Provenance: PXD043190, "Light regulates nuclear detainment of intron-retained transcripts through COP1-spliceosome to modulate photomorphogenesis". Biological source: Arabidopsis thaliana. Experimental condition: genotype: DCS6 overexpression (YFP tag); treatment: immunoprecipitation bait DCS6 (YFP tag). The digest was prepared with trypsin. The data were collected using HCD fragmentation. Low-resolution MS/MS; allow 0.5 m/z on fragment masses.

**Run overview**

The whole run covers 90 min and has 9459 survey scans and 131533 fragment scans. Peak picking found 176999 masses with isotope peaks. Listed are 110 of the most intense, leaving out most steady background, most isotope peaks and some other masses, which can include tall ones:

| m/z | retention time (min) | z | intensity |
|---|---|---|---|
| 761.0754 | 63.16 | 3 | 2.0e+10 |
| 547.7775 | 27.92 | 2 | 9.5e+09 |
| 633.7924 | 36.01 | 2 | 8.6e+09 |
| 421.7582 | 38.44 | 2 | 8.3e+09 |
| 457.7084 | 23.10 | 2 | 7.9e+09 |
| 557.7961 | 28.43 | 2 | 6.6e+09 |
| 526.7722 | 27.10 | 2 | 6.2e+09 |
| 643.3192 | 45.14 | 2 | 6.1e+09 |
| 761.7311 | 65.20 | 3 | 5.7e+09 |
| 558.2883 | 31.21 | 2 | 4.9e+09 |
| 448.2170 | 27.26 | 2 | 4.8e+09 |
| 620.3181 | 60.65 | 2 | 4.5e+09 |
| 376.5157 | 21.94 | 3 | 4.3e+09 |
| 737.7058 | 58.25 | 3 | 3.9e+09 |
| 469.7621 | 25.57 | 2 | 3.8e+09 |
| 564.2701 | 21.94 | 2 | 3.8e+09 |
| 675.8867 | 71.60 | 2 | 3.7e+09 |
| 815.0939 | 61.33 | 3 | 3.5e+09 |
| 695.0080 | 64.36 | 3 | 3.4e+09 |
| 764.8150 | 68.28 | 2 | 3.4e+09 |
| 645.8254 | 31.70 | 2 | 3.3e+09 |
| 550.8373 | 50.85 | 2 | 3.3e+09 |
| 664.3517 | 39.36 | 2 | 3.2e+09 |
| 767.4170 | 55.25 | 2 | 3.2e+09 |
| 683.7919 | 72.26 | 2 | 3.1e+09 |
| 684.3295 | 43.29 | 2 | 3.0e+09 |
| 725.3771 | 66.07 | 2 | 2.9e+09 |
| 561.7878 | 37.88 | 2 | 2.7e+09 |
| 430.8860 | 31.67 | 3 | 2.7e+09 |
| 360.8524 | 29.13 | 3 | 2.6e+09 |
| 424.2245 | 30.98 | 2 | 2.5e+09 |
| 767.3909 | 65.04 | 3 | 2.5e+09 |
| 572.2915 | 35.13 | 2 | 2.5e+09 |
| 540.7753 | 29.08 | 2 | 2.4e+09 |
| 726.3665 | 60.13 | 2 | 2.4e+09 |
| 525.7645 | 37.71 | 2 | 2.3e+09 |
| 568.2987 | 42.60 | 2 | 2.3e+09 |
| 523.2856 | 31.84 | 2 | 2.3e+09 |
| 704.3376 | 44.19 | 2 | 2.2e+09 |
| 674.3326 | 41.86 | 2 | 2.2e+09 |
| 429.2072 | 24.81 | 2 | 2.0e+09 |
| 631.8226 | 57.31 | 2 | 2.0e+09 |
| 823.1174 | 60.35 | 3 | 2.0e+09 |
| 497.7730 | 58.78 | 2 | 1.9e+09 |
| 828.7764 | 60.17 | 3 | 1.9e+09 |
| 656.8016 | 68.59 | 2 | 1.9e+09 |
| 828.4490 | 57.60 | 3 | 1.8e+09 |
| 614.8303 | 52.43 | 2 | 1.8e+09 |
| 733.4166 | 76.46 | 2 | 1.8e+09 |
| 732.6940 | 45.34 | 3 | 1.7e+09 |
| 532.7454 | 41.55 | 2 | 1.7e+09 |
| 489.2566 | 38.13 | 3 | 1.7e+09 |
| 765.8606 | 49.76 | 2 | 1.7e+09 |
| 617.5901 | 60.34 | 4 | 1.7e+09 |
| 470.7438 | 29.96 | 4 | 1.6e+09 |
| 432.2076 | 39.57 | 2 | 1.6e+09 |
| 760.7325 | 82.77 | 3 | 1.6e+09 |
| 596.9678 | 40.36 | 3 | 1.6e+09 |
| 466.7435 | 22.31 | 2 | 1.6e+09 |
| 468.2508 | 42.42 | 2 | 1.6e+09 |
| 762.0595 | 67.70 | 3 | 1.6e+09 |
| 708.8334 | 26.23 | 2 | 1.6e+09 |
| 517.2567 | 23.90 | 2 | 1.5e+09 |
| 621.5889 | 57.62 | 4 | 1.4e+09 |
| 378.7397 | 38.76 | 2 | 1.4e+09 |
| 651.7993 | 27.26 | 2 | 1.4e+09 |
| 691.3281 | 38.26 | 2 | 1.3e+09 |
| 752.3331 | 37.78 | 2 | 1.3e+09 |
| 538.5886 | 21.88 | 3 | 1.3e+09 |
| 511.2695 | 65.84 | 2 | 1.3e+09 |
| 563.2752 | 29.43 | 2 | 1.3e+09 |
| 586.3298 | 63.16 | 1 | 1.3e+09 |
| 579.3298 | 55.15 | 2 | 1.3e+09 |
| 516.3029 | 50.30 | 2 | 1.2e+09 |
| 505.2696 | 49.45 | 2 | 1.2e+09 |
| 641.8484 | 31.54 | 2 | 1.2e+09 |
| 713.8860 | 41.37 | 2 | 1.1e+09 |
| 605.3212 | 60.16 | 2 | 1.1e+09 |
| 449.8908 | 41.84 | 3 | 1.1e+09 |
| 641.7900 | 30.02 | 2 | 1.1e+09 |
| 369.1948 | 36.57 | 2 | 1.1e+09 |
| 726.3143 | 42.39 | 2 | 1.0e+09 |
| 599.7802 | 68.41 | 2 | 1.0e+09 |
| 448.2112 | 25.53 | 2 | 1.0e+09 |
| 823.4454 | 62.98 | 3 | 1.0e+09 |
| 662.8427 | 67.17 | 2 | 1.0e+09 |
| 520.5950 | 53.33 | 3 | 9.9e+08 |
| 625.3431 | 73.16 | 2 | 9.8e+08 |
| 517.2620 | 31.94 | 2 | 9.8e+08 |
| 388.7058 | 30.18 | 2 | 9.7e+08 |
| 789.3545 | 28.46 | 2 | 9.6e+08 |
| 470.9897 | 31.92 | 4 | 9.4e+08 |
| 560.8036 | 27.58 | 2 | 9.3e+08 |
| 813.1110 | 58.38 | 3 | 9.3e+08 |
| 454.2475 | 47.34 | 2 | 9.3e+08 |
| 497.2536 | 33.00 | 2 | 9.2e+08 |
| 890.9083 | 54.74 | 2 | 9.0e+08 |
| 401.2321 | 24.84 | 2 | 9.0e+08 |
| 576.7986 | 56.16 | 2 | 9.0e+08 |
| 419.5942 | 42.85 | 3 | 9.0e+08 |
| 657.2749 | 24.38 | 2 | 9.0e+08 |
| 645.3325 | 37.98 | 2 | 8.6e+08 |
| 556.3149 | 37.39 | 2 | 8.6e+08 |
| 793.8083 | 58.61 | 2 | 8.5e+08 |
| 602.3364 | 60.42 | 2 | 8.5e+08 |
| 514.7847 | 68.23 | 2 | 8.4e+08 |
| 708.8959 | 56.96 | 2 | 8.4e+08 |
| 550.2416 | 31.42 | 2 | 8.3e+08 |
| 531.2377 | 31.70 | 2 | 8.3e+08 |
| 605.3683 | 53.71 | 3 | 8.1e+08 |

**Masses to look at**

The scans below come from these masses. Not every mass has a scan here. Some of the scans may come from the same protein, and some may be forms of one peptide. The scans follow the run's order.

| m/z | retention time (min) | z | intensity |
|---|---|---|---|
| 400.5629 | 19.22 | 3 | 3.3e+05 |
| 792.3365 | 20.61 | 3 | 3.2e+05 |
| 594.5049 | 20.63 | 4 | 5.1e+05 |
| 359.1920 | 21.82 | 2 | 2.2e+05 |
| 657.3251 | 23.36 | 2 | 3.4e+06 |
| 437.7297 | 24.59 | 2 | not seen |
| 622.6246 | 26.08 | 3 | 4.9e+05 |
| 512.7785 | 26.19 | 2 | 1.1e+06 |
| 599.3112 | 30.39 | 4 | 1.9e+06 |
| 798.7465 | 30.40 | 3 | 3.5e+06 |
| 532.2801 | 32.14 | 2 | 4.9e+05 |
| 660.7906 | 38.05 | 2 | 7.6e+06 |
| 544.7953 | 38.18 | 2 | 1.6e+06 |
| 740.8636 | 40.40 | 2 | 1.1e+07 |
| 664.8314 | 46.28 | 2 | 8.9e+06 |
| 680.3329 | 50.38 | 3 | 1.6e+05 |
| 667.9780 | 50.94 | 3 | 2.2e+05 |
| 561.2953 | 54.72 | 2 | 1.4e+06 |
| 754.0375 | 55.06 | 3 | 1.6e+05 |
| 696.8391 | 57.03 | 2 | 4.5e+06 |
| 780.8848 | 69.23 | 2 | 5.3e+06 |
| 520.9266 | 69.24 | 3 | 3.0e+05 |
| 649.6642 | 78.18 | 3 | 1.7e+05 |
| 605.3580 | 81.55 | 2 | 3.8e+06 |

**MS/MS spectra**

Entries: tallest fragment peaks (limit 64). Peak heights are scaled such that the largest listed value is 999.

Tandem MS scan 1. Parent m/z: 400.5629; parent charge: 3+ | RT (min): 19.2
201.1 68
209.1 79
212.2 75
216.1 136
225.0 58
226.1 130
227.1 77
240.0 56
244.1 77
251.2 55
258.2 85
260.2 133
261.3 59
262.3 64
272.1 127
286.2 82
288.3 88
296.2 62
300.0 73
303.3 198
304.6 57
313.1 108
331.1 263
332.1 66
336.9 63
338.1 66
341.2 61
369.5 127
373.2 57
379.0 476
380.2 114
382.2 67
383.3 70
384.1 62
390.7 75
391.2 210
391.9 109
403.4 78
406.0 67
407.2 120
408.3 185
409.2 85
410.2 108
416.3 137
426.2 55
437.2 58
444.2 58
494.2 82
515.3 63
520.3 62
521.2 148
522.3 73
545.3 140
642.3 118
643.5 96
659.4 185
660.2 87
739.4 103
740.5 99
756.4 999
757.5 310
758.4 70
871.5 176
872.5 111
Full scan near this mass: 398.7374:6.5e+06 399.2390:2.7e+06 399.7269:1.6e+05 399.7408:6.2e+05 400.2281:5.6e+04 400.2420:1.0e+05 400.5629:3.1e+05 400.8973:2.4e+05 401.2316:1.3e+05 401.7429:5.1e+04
Peptide call: LLTDESPRLR - tentative
What each peak is: 288.3 y2; 379.0 b7(2+); 659.4 b6; 660.2 b6+i; 756.4 b7

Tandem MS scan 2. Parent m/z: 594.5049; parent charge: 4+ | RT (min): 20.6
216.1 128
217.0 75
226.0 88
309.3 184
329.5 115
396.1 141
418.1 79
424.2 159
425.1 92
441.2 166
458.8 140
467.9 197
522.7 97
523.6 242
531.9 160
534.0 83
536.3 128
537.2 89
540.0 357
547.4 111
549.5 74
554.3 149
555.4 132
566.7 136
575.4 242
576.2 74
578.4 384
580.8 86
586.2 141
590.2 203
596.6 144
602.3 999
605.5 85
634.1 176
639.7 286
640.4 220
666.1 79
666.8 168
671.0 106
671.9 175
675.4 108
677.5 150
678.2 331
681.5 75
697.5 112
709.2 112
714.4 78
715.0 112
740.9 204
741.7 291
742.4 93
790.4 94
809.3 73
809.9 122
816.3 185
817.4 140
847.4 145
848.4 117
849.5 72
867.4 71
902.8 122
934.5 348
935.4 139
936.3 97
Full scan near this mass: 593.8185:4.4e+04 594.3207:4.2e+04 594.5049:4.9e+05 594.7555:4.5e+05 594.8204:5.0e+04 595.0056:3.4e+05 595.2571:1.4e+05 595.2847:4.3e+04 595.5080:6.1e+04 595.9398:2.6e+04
Peptide call: ESQNLADHSDESQSGDQEKDR - confident
What each peak is: 418.1 y3; 441.2 b4-H2O; 467.9 y8(2+); 531.9 y9(2+); 540.0 y14(3+); 547.4 y4; 549.5 b10(2+); 554.3 b5-H2O; 575.4 y10(2+); 578.4 y15(3+); 590.2 prec-H2O(4+); 602.3 y16(3+); 639.7 y11(2+) or y17(3+); 675.4 y5; 697.5 y12(2+); 740.9 y13(2+); 790.4 y6; 809.3 y14(2+); 847.4 y7; 934.5 y8; 935.4 y8+i

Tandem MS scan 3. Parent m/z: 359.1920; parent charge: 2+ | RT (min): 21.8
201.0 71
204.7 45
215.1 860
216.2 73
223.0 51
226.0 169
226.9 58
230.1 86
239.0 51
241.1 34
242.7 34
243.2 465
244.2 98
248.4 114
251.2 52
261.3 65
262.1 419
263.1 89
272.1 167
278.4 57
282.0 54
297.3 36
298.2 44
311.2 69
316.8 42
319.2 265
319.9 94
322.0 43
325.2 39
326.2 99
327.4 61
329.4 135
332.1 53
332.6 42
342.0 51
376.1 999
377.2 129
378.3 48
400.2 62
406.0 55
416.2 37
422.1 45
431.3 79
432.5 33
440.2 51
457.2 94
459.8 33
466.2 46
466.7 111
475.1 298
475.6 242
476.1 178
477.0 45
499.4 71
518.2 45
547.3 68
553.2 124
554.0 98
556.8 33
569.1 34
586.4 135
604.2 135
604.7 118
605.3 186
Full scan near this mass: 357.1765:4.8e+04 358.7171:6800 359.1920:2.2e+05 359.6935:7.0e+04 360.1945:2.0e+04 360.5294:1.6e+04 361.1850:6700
Peptide call: IEVGGDK - confident
What each peak is: 215.1 a2; 243.2 b2; 262.1 y2; 319.2 y3; 376.1 y4; 377.2 y4+i; 457.2 y5-H2O; 475.1 y5; 553.2 b6-H2O; 604.2 y6

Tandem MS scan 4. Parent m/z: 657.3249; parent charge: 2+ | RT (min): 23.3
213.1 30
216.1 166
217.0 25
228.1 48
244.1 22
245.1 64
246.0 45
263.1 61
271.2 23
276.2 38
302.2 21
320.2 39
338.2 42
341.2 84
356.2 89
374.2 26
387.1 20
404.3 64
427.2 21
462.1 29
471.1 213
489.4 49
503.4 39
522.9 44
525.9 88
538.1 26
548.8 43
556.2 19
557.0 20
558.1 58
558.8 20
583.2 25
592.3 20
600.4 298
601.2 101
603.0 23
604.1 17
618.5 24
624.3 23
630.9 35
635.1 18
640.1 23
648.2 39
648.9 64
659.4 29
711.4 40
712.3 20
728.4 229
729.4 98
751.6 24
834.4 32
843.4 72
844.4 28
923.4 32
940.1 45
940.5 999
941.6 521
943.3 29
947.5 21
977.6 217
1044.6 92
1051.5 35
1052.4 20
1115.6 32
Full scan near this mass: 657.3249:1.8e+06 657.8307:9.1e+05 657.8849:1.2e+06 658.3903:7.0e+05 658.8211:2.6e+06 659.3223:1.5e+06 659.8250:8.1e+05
Peptide call: SASQPDQPVQTR - confident
What each peak is: 228.1 b3-H2O; 276.2 y2; 356.2 b4-H2O; 374.2 b4; 404.3 y3; 471.1 b5 or y8(2+); 503.4 y4; 525.9 y9-H2O(2+); 583.2 y5-NH3; 600.4 y5; 601.2 y5+i; 711.4 y6-NH3; 712.3 y6-NH3+i; 728.4 y6; 729.4 y6+i; 843.4 y7; 844.4 y7+i; 923.4 y8-NH3; 940.5 y8; 941.6 y8+i; 1051.5 y9-NH3; 1052.4 y9-NH3+i

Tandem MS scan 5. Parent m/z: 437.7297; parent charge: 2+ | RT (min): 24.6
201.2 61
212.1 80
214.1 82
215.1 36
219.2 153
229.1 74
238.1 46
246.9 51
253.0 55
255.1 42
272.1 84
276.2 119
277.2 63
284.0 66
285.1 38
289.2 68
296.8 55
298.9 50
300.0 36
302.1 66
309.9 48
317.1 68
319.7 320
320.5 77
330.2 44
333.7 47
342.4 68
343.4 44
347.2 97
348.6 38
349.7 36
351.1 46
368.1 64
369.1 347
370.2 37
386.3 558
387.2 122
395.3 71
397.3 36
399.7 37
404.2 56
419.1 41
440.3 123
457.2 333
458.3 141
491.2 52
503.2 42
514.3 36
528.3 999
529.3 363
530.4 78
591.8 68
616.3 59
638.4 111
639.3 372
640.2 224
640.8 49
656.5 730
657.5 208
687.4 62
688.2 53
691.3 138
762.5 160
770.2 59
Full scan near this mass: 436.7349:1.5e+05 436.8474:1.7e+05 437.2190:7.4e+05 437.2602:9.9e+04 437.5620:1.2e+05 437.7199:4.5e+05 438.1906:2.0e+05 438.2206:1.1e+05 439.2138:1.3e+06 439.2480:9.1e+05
Peptide call: AFQAAPNR - confident
What each peak is: 201.2 b2-H2O; 219.2 b2; 272.1 y2-NH3; 289.2 y2; 330.2 b3-NH3; 347.2 b3; 386.3 y3; 387.2 y3+i; 440.3 y4-NH3; 457.2 y4; 458.3 y4+i; 528.3 y5; 529.3 y5+i; 638.4 y6-H2O; 656.5 y6; 657.5 y6+i

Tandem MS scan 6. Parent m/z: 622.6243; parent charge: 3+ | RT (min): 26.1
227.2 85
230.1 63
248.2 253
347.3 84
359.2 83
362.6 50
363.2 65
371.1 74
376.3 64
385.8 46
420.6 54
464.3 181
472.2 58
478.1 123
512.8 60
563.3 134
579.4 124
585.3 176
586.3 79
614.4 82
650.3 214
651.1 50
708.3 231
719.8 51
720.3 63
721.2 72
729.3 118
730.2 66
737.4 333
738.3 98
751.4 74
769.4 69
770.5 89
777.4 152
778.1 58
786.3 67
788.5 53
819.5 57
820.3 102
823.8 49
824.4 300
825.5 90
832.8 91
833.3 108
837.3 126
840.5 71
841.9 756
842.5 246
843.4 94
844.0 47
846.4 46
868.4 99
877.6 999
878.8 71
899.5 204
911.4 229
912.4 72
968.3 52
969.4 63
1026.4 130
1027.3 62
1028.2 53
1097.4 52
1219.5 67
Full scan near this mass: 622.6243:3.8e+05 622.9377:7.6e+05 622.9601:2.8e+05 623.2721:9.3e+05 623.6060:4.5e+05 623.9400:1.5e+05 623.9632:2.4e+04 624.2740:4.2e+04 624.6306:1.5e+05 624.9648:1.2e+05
Peptide call: LLKDDPSADSSSSTDAEK - confident
What each peak is: 227.2 b2; 347.3 y3; 478.1 b9(2+); 512.8 b10-H2O(2+); 563.3 y5; 585.3 b5 or y17(3+); 650.3 y6; 720.3 y7-NH3; 737.4 y7; 738.3 y7+i; 769.4 b7; 820.3 y16(2+); 824.4 y8; 825.5 y8+i; 840.5 b8; 868.4 y17-NH3(2+) or y17-H2O(2+); 911.4 y9; 912.4 y9+i; 1026.4 y10; 1027.3 y10+i; 1097.4 y11

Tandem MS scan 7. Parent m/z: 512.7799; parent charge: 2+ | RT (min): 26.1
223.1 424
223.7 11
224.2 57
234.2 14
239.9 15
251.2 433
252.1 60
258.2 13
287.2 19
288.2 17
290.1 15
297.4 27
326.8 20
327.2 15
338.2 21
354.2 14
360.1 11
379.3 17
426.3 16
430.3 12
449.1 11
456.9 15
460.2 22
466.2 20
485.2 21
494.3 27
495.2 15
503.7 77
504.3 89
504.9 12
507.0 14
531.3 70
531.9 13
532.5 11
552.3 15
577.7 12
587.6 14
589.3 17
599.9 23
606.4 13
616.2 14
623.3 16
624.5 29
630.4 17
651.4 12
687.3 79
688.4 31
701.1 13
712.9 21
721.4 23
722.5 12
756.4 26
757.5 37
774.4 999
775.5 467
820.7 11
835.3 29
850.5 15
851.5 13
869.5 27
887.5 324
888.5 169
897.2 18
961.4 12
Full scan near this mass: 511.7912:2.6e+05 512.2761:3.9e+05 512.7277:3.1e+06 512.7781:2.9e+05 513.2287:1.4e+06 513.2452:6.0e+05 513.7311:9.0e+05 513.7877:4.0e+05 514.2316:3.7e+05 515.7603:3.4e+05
Peptide call: HLSGVAGVER - confident
What each peak is: 223.1 a2; 251.2 b2; 338.2 b3; 460.2 y4; 466.2 a5; 494.3 b5; 503.7 prec-H2O(2+); 531.3 y5; 687.3 y7; 688.4 y7+i; 721.4 b8; 722.5 b8+i; 756.4 y8-H2O; 757.5 y8-NH3; 774.4 y8; 775.5 y8+i; 869.5 y9-H2O; 887.5 y9; 888.5 y9+i

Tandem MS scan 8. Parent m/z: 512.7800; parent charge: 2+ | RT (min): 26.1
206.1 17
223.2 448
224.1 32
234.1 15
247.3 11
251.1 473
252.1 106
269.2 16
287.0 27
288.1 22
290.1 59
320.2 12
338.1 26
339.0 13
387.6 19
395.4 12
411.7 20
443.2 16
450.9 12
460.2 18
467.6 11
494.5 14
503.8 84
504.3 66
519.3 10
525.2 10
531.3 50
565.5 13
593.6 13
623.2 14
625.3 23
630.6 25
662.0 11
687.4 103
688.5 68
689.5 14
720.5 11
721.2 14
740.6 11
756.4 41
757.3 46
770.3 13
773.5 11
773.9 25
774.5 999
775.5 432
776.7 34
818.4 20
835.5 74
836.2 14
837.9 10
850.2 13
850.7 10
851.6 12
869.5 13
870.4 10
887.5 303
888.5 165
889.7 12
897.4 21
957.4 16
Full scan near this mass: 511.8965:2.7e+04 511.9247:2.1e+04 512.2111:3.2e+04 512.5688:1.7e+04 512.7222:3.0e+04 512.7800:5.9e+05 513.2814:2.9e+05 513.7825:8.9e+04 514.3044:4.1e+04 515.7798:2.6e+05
The same precursor as scan 7 and at about the same time. Shared peaks include that scan's b2, b3, y5, y7, y8 and y9.
Peptide call: HLSGVAGVER - confident
What each peak is: 223.2 a2; 251.1 b2; 338.1 b3; 503.8 prec-H2O(2+); 531.3 y5; 687.4 y7; 756.4 y8-H2O; 757.3 y8-NH3; 774.5 y8; 775.5 y8+i; 887.5 y9; 888.5 y9+i

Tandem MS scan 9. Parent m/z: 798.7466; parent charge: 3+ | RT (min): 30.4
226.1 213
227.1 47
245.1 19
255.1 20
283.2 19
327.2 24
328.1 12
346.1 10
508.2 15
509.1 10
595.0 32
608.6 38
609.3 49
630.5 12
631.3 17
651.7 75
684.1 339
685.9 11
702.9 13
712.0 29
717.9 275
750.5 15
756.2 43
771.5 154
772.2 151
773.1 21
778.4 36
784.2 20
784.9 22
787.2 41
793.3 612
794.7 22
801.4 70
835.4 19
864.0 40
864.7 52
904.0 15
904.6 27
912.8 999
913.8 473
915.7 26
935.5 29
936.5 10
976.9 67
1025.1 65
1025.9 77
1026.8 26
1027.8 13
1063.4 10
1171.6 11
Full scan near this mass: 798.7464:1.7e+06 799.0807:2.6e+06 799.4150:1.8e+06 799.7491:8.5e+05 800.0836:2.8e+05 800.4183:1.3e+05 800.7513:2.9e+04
Peptide call: EDTPKPGQPGQAPRPAGPGAAAAPR - confident
What each peak is: 684.1 y22(3+); 771.5 y17(2+); 864.0 y19(2+); 912.8 y20(2+); 935.5 y11; 936.5 y11+i; 976.9 y21(2+); 1025.1 y22(2+)

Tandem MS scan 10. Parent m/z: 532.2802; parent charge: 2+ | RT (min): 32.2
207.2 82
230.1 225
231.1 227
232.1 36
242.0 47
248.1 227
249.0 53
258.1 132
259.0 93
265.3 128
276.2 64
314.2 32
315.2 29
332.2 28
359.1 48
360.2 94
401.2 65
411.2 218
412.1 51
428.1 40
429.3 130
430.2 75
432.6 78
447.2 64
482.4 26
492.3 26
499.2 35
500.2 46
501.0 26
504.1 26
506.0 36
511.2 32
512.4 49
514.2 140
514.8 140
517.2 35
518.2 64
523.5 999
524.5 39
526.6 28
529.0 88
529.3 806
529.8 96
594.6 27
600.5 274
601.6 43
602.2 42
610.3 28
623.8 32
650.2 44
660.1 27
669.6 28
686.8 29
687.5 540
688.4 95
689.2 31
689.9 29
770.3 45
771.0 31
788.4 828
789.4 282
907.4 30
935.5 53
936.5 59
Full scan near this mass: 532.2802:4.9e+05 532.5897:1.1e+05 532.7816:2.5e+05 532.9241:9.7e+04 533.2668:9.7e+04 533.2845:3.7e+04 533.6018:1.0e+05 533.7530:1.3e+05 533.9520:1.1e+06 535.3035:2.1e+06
Peptide call: QFTSAPSAVR - confident
What each peak is: 248.1 a2; 258.1 b2-H2O; 265.3 y5(2+); 276.2 b2; 359.1 b3-H2O; 360.2 b3-NH3; 447.2 b4-NH3; 512.4 y5-NH3; 518.2 b5-NH3; 523.5 prec-H2O(2+); 529.3 y5; 600.5 y6; 601.6 y6+i; 687.5 y7; 688.4 y7+i; 788.4 y8; 789.4 y8+i; 935.5 y9

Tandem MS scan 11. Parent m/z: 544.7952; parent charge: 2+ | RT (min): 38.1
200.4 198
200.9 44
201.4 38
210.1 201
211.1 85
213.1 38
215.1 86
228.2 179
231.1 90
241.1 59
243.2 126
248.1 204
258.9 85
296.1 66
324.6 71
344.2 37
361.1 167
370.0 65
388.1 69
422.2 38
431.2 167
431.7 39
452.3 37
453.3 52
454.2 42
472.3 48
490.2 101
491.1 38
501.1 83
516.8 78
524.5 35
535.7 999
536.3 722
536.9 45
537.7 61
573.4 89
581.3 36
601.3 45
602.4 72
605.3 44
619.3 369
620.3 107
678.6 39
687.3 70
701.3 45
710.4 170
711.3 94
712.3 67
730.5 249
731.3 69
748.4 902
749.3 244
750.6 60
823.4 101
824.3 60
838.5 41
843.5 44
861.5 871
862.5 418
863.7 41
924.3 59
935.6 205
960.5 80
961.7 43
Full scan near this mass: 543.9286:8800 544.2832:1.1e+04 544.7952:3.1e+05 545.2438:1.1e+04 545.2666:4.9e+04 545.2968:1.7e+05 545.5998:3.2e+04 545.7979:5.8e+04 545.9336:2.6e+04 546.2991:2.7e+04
Peptide call: QVIEEELTK - confident
What each peak is: 210.1 b2-H2O; 228.2 b2; 231.1 y2-NH3; 248.1 y2; 344.2 y3-NH3; 361.1 y3; 431.2 y7(2+); 452.3 b4-H2O; 453.3 b4-NH3; 472.3 y4-H2O; 490.2 y4; 491.1 y4+i; 535.7 prec-H2O(2+); 581.3 b5-H2O; 601.3 y5-H2O; 602.4 y5-NH3; 619.3 y5; 620.3 y5+i; 710.4 b6-H2O; 730.5 y6-H2O; 748.4 y6; 749.3 y6+i; 823.4 b7-H2O; 843.5 y7-H2O; 861.5 y7; 862.5 y7+i; 924.3 b8-H2O; 960.5 y8; 961.7 y8+i

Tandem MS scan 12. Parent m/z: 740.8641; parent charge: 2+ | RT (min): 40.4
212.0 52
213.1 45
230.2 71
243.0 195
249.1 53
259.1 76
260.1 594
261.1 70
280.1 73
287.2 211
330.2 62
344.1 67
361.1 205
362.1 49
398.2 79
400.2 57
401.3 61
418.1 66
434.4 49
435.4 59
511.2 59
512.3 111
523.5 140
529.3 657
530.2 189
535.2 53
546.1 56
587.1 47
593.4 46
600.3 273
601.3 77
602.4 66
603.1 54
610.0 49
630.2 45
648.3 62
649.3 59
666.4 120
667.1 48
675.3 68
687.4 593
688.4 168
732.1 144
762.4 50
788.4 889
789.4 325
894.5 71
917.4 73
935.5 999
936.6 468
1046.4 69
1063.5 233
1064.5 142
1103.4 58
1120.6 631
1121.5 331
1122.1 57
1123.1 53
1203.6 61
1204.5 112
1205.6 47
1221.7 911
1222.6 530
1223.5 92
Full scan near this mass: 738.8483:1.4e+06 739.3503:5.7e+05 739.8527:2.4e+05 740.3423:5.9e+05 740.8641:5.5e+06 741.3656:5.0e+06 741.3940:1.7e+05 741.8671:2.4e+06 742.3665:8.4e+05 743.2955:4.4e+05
Compared with scan 10, the neutral mass is about 417.17 Da heavier. Recurring here: scan 10's y5, y6, y7, y8 and y9.
Peptide call: MQTGQFTSAPSAVR - confident
What each peak is: 243.0 b2-NH3; 260.1 b2; 344.1 b3-NH3; 361.1 b3; 362.1 b3+i; 400.2 b4-H2O; 401.3 b4-NH3; 418.1 b4; 511.2 y5-H2O; 512.3 y5-NH3; 523.5 y10-H2O(2+); 529.3 y5; 530.2 y5+i; 546.1 b5; 600.3 y6; 601.3 y6+i; 666.4 y13-H2O(2+); 675.3 b6-H2O; 687.4 y7; 688.4 y7+i; 732.1 prec-H2O(2+); 788.4 y8; 789.4 y8+i; 935.5 y9; 936.6 y9+i; 1046.4 y10-NH3; 1063.5 y10; 1064.5 y10+i; 1120.6 y11; 1121.5 y11+i; 1203.6 y12-H2O; 1204.5 y12-NH3; 1205.6 y12-NH3+i; 1221.7 y12; 1222.6 y12+i

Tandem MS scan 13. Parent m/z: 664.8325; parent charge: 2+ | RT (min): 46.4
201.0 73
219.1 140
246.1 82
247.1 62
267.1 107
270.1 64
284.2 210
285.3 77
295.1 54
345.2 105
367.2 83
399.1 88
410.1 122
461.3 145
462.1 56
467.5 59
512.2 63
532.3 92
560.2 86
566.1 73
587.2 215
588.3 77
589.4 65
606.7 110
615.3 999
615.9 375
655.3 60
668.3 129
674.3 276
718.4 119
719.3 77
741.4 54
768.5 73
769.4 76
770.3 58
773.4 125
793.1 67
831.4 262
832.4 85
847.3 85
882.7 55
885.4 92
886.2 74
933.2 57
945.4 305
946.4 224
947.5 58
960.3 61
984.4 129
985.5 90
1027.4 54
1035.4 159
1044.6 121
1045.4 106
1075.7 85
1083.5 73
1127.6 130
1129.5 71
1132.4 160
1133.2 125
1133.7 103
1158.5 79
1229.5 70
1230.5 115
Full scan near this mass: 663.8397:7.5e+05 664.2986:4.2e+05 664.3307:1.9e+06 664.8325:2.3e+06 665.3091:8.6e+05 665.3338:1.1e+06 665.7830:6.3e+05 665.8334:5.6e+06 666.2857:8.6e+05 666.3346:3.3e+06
Peptide call: VPGDEIEEDVVK - confident
What each peak is: 246.1 y2; 345.2 y3; 615.3 y11(2+); 718.4 y6; 831.4 y7; 832.4 y7+i; 960.3 y8; 984.4 b9; 985.5 b9+i; 1083.5 b10; 1132.4 y10; 1229.5 y11

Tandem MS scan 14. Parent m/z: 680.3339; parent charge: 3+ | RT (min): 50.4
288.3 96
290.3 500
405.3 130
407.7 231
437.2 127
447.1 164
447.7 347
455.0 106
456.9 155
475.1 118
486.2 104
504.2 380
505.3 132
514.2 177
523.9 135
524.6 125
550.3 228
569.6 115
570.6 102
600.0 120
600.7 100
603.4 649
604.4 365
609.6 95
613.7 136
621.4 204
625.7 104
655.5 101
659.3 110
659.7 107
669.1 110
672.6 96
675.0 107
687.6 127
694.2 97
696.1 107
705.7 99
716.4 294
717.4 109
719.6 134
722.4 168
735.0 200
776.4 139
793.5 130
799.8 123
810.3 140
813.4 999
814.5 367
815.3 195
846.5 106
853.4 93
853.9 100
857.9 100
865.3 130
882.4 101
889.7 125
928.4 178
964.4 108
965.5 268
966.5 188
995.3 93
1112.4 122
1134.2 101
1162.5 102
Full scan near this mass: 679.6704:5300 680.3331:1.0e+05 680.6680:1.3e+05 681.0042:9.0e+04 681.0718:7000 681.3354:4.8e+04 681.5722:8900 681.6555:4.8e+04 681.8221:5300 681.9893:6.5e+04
Peptide call: GIHELATADGM(+15.99)NPLVVDDR - confident
What each peak is: 290.3 y2; 405.3 y3; 437.2 b4; 455.0 b9(2+); 504.2 y4; 505.3 y4+i; 550.3 b5; 603.4 y5; 621.4 b6; 659.3 y12(2+); 716.4 y6; 717.4 y6+i; 722.4 b7; 813.4 y7; 814.5 y7+i; 965.5 b10; 966.5 b10+i

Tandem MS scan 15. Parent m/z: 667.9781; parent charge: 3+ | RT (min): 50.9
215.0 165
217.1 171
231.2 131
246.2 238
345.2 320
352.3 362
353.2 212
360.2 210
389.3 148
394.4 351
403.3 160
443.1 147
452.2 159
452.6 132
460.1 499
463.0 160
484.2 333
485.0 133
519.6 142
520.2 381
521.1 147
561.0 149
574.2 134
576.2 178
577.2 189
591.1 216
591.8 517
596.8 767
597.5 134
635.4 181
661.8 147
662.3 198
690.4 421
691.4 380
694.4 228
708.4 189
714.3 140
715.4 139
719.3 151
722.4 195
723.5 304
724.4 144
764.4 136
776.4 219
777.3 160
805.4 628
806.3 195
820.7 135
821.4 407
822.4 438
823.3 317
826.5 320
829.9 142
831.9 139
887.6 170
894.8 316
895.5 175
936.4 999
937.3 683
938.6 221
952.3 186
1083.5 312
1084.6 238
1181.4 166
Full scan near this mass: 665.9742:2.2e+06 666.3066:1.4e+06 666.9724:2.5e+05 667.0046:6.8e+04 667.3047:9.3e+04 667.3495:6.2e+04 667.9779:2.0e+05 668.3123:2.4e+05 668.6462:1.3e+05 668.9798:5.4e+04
Peptide call: VDHLKDNPFDMDDDVVK - confident
What each peak is: 215.0 b2; 246.2 y2; 345.2 y3; 352.3 b3; 460.1 y4 or b8(2+); 596.8 y15(3+); 662.3 prec-H2O(3+); 690.4 y6; 708.4 b6; 714.3 b12(2+); 805.4 b7-NH3; 806.3 b7-NH3+i; 821.4 y7; 822.4 b7; 894.8 y15(2+); 936.4 y8; 937.3 y8+i; 1083.5 y9; 1084.6 y9+i; 1181.4 b10

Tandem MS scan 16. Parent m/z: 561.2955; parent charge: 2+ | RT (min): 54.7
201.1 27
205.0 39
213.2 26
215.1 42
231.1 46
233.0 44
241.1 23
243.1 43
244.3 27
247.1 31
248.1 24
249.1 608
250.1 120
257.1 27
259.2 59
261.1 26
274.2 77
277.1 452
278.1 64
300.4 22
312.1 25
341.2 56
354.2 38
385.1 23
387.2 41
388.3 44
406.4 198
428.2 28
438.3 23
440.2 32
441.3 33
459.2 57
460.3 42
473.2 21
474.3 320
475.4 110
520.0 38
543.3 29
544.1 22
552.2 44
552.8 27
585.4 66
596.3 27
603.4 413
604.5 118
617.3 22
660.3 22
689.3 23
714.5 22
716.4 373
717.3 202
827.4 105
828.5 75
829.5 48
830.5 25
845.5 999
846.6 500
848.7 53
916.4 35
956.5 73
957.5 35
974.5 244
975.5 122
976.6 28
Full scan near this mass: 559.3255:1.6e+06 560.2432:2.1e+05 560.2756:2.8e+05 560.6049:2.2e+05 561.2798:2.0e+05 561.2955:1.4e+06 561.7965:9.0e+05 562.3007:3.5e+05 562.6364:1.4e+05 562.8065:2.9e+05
Peptide call: FEELESIVR - confident
What each peak is: 249.1 a2; 259.2 b2-H2O; 274.2 y2; 277.1 b2; 388.3 b3-H2O; 406.4 b3; 474.3 y4; 475.4 y4+i; 585.4 y5-H2O; 603.4 y5; 604.5 y5+i; 716.4 y6; 827.4 y7-H2O; 845.5 y7; 846.6 y7+i; 956.5 y8-H2O; 974.5 y8; 975.5 y8+i

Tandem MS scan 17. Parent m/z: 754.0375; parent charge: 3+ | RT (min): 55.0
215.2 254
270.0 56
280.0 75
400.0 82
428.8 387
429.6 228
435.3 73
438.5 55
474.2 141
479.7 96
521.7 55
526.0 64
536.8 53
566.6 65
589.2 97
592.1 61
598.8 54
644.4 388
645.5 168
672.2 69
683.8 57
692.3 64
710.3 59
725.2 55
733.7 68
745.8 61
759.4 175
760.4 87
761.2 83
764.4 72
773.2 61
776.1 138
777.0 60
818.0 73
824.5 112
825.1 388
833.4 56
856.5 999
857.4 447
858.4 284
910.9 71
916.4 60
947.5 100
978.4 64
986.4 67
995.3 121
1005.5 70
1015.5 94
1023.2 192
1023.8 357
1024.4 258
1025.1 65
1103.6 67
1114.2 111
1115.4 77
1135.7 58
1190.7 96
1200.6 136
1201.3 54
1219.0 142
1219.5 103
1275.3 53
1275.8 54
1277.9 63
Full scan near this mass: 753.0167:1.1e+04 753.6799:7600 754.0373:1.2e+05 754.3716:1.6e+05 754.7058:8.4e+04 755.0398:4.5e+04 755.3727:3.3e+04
Peptide call: TLGPDEPHAAGTAWPDGIVAER - fairly confident
What each peak is: 215.2 b2; 428.8 y8(2+); 474.2 y4; 521.7 y9(2+); 598.8 y11-H2O(2+); 644.4 y6; 645.5 y6+i; 692.3 b7-H2O; 710.3 b7; 759.4 y7; 760.4 y7+i; 776.1 y15(2+); 824.5 y16(2+); 856.5 y8; 857.4 y8+i; 995.3 y19(2+); 1023.8 y20(2+); 1024.4 y9-H2O; 1200.6 b13-H2O

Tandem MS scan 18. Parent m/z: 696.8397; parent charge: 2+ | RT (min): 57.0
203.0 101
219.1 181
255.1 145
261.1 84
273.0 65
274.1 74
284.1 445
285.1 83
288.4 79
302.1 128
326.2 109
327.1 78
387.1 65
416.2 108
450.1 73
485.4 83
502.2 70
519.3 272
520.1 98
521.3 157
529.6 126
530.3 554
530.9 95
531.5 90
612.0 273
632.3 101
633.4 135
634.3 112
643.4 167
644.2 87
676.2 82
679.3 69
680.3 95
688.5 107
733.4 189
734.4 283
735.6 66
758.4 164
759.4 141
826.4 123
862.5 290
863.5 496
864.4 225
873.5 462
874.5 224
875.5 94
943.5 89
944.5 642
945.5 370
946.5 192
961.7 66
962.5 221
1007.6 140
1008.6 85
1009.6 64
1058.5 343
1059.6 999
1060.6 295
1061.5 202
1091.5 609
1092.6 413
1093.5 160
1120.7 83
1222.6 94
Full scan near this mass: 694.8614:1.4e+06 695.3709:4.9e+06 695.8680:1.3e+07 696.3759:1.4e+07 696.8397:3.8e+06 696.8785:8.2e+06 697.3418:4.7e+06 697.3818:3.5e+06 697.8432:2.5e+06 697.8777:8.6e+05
Peptide call: DSVFADDNIQLR - confident
What each peak is: 203.0 b2; 274.1 a3; 284.1 b3-H2O; 288.4 y2; 302.1 b3; 416.2 y3; 502.2 b5-H2O; 643.4 y5; 758.4 y6; 873.5 y7; 874.5 y7+i; 944.5 y8; 945.5 y8+i; 1091.5 y9; 1092.6 y9+i

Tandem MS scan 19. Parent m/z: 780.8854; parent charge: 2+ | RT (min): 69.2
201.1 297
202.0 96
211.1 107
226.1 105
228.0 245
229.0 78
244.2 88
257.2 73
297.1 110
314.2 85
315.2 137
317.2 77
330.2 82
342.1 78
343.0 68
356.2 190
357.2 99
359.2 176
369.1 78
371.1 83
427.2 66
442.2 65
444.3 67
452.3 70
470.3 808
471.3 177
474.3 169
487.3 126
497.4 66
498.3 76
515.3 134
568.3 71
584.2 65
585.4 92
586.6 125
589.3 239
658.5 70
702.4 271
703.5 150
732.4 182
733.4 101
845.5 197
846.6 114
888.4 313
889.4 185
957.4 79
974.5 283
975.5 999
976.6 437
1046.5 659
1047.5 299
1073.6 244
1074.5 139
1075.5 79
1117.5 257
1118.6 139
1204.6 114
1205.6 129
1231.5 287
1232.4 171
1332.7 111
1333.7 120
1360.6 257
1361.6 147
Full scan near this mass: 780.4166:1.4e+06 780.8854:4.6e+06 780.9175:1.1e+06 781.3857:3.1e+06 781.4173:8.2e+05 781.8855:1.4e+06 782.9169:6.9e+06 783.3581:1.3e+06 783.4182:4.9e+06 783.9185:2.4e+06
Peptide call: TVENAASWIDDALR - confident
What each peak is: 201.1 b2; 330.2 b3; 342.1 y3-NH3; 359.2 y3; 427.2 b4-NH3; 444.3 b4; 474.3 y4; 497.4 b5-H2O; 498.3 b5-NH3; 515.3 b5; 568.3 b6-H2O; 589.3 y5; 702.4 y6; 703.5 y6+i; 888.4 y7; 889.4 y7+i; 957.4 y8-H2O; 975.5 y8; 976.6 y8+i; 1046.5 y9; 1047.5 y9+i; 1117.5 y10; 1118.6 y10+i; 1231.5 y11; 1232.4 y11+i; 1360.6 y12; 1361.6 y12+i

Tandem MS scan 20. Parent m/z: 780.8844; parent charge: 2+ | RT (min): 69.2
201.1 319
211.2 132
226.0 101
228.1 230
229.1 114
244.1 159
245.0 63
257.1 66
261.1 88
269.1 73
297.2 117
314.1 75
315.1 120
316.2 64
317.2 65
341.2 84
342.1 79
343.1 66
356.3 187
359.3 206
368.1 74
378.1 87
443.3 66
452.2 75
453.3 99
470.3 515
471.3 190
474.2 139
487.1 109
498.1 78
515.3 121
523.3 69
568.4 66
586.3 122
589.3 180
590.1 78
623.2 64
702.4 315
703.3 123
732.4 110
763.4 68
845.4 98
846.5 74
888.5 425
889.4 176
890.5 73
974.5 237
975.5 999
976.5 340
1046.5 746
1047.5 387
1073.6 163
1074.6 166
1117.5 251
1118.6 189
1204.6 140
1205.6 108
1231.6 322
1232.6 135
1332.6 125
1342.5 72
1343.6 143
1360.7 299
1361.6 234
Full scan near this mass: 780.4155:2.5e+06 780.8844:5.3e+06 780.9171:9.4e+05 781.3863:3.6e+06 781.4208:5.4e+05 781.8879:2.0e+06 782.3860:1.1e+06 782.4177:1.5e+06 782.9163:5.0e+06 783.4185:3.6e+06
Same precursor as scan 19 and at about the same time. The peaks in common include scan 19's y5, y6, y7, y8, y9, y10, y11 and y12.
Peptide call: TVENAASWIDDALR - confident
What each peak is: 201.1 b2; 341.2 y3-H2O; 359.3 y3; 474.2 y4; 498.1 b5-NH3; 515.3 b5; 568.4 b6-H2O; 586.3 b6; 589.3 y5; 590.1 y5+i; 702.4 y6; 703.3 y6+i; 888.5 y7; 889.4 y7+i; 975.5 y8; 976.5 y8+i; 1046.5 y9; 1047.5 y9+i; 1117.5 y10; 1118.6 y10+i; 1231.6 y11; 1232.6 y11+i; 1342.5 y12-H2O; 1343.6 y12-NH3; 1360.7 y12; 1361.6 y12+i

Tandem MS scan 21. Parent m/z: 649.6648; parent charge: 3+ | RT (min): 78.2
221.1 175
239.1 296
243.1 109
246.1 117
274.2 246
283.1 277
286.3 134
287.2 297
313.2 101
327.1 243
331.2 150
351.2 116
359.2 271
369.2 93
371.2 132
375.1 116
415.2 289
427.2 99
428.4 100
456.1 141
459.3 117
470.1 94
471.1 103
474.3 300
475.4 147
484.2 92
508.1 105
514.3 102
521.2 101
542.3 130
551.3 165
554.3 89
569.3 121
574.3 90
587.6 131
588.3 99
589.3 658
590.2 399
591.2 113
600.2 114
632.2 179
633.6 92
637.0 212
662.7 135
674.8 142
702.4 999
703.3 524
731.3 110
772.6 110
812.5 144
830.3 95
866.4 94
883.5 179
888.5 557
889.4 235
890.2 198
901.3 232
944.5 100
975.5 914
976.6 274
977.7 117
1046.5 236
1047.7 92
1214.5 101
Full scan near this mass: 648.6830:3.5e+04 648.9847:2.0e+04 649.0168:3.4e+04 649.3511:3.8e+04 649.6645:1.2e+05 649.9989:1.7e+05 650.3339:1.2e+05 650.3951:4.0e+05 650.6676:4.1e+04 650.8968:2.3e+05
Relative to scan 19, this peptide measures about 386.22 Da heavier. Recurring here: that scan's y3, y4, y5, y6, y7, y8 and y9.
Peptide call: IATTTVENAASWIDDALR - confident
What each peak is: 359.2 y3; 369.2 b4-H2O; 474.3 y4; 569.3 b6-H2O; 589.3 y5; 702.4 y6; 703.3 y6+i; 830.3 b8 or b16(2+); 888.5 y7; 889.4 y7+i; 975.5 y8; 976.6 y8+i; 1046.5 y9; 1047.7 y9+i

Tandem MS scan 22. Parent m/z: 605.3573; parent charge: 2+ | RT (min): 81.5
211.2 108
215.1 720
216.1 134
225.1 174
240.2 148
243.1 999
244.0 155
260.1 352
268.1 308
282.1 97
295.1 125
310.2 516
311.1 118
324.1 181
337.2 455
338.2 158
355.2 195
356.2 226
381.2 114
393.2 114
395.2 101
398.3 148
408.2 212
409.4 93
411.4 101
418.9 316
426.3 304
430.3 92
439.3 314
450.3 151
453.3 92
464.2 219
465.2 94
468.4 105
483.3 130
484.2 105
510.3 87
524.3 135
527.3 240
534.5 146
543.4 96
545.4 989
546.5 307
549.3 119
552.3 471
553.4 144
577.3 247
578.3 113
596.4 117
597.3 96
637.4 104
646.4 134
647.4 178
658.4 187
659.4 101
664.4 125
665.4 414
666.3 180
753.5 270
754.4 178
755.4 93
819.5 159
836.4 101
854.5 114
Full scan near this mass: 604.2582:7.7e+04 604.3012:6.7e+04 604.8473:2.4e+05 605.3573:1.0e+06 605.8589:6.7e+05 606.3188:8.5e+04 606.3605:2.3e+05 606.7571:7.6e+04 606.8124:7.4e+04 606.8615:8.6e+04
Peptide call: ELLPVLPGISAT - confident
What each peak is: 215.1 a2; 225.1 b2-H2O; 243.1 b2; 260.1 y3-H2O; 356.2 b3; 453.3 b4; 524.3 a5; 527.3 y6-H2O; 545.4 y6; 546.5 y6+i; 552.3 b5; 553.4 b5+i; 596.4 prec-H2O(2+); 658.4 y7; 659.4 y7+i; 665.4 b6; 666.3 b6+i; 819.5 b8; 836.4 y9-H2O; 854.5 y9

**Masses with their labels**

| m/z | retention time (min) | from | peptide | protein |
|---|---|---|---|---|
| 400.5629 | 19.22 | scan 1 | LLTDESPRLR (only a guess) | Protein kinase domain-containing protein (A0A384KHA5), if the peptide is right |
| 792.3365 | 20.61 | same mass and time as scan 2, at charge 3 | ESQNLADHSDESQSGDQEKDR | BCHC2 |
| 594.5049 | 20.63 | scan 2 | ESQNLADHSDESQSGDQEKDR | BCHC2 |
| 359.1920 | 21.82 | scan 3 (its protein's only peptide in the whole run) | IEVGGDK | XPT (rests on one peptide) |
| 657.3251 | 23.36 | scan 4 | SASQPDQPVQTR | Protein kinase domain-containing protein (A0A384KHA5) |
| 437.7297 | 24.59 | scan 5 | AFQAAPNR | BCHC2 (or a close relative) |
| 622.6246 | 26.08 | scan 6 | LLKDDPSADSSSSTDAEK | LON1 |
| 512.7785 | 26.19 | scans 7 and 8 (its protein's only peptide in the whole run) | HLSGVAGVER | T-complex protein 11 (O23129) (rests on one peptide) |
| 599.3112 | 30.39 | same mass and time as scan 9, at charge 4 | EDTPKPGQPGQAPRPAGPGAAAAPR | RPS26A |
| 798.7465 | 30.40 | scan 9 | EDTPKPGQPGQAPRPAGPGAAAAPR | RPS26A |
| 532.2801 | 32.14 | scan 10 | QFTSAPSAVR | SAMC1 |
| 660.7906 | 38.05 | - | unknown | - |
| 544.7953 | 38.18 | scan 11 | QVIEEELTK | LON1 |
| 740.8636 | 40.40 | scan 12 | MQTGQFTSAPSAVR | SAMC1 |
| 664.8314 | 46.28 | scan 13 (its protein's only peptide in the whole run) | VPGDEIEEDVVK | At4g27340 (rests on one peptide) |
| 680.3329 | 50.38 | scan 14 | GIHELATADGM(+15.99)NPLVVDDR | BCHC2 |
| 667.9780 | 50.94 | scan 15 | VDHLKDNPFDMDDDVVK | LON1 |
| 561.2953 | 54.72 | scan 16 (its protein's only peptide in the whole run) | FEELESIVR | OBE4 (rests on one peptide) |
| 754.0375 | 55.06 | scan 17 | TLGPDEPHAAGTAWPDGIVAER | SPP |
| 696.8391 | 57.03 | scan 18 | DSVFADDNIQLR | Protein kinase domain-containing protein (A0A384KHA5) |
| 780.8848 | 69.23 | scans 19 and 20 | TVENAASWIDDALR | Alanine-tRNA ligase (Q94AZ5) |
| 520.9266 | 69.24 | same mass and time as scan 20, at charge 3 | TVENAASWIDDALR | Alanine-tRNA ligase (Q94AZ5) |
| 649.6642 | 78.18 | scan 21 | IATTTVENAASWIDDALR | Alanine-tRNA ligase (Q94AZ5) |
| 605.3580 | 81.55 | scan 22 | ELLPVLPGISAT | Protein kinase domain-containing protein (A0A384KHA5) |

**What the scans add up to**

- Scans 2, 5 and 14: 3 peptides of BEACH domain-containing protein C2 (BCHC2, F4IG73). These scans cover residues 1199-1206, 1758-1776 and 2190-2210 of its 3001 residues. 1 of the peptides could also come from a close relative.
- Scans 4, 18 and 22: 3 peptides of Protein kinase domain-containing protein (At3g24190, A0A384KHA5). These scans cover residues 115-126, 639-650 and 759-770 of its 793 residues. Scan 1 may belong here too.
- Scans 6, 11 and 15: 3 peptides of Lon protease homolog 1, mitochondrial (LON1, P93655). These scans cover residues 144-161, 215-231 and 377-385 of its 940 residues.
- Scans 10 and 12: 2 peptides of S-adenosylmethionine carrier 1, chloroplastic/mitochondrial (SAMC1, Q94AG6). These scans cover residues 163-176 of its 325 residues.
- Scans 19, 20 and 21: 2 peptides of Alanine-tRNA ligase (At2g45060, Q94AZ5). These scans cover residues 34-51 of its 272 residues.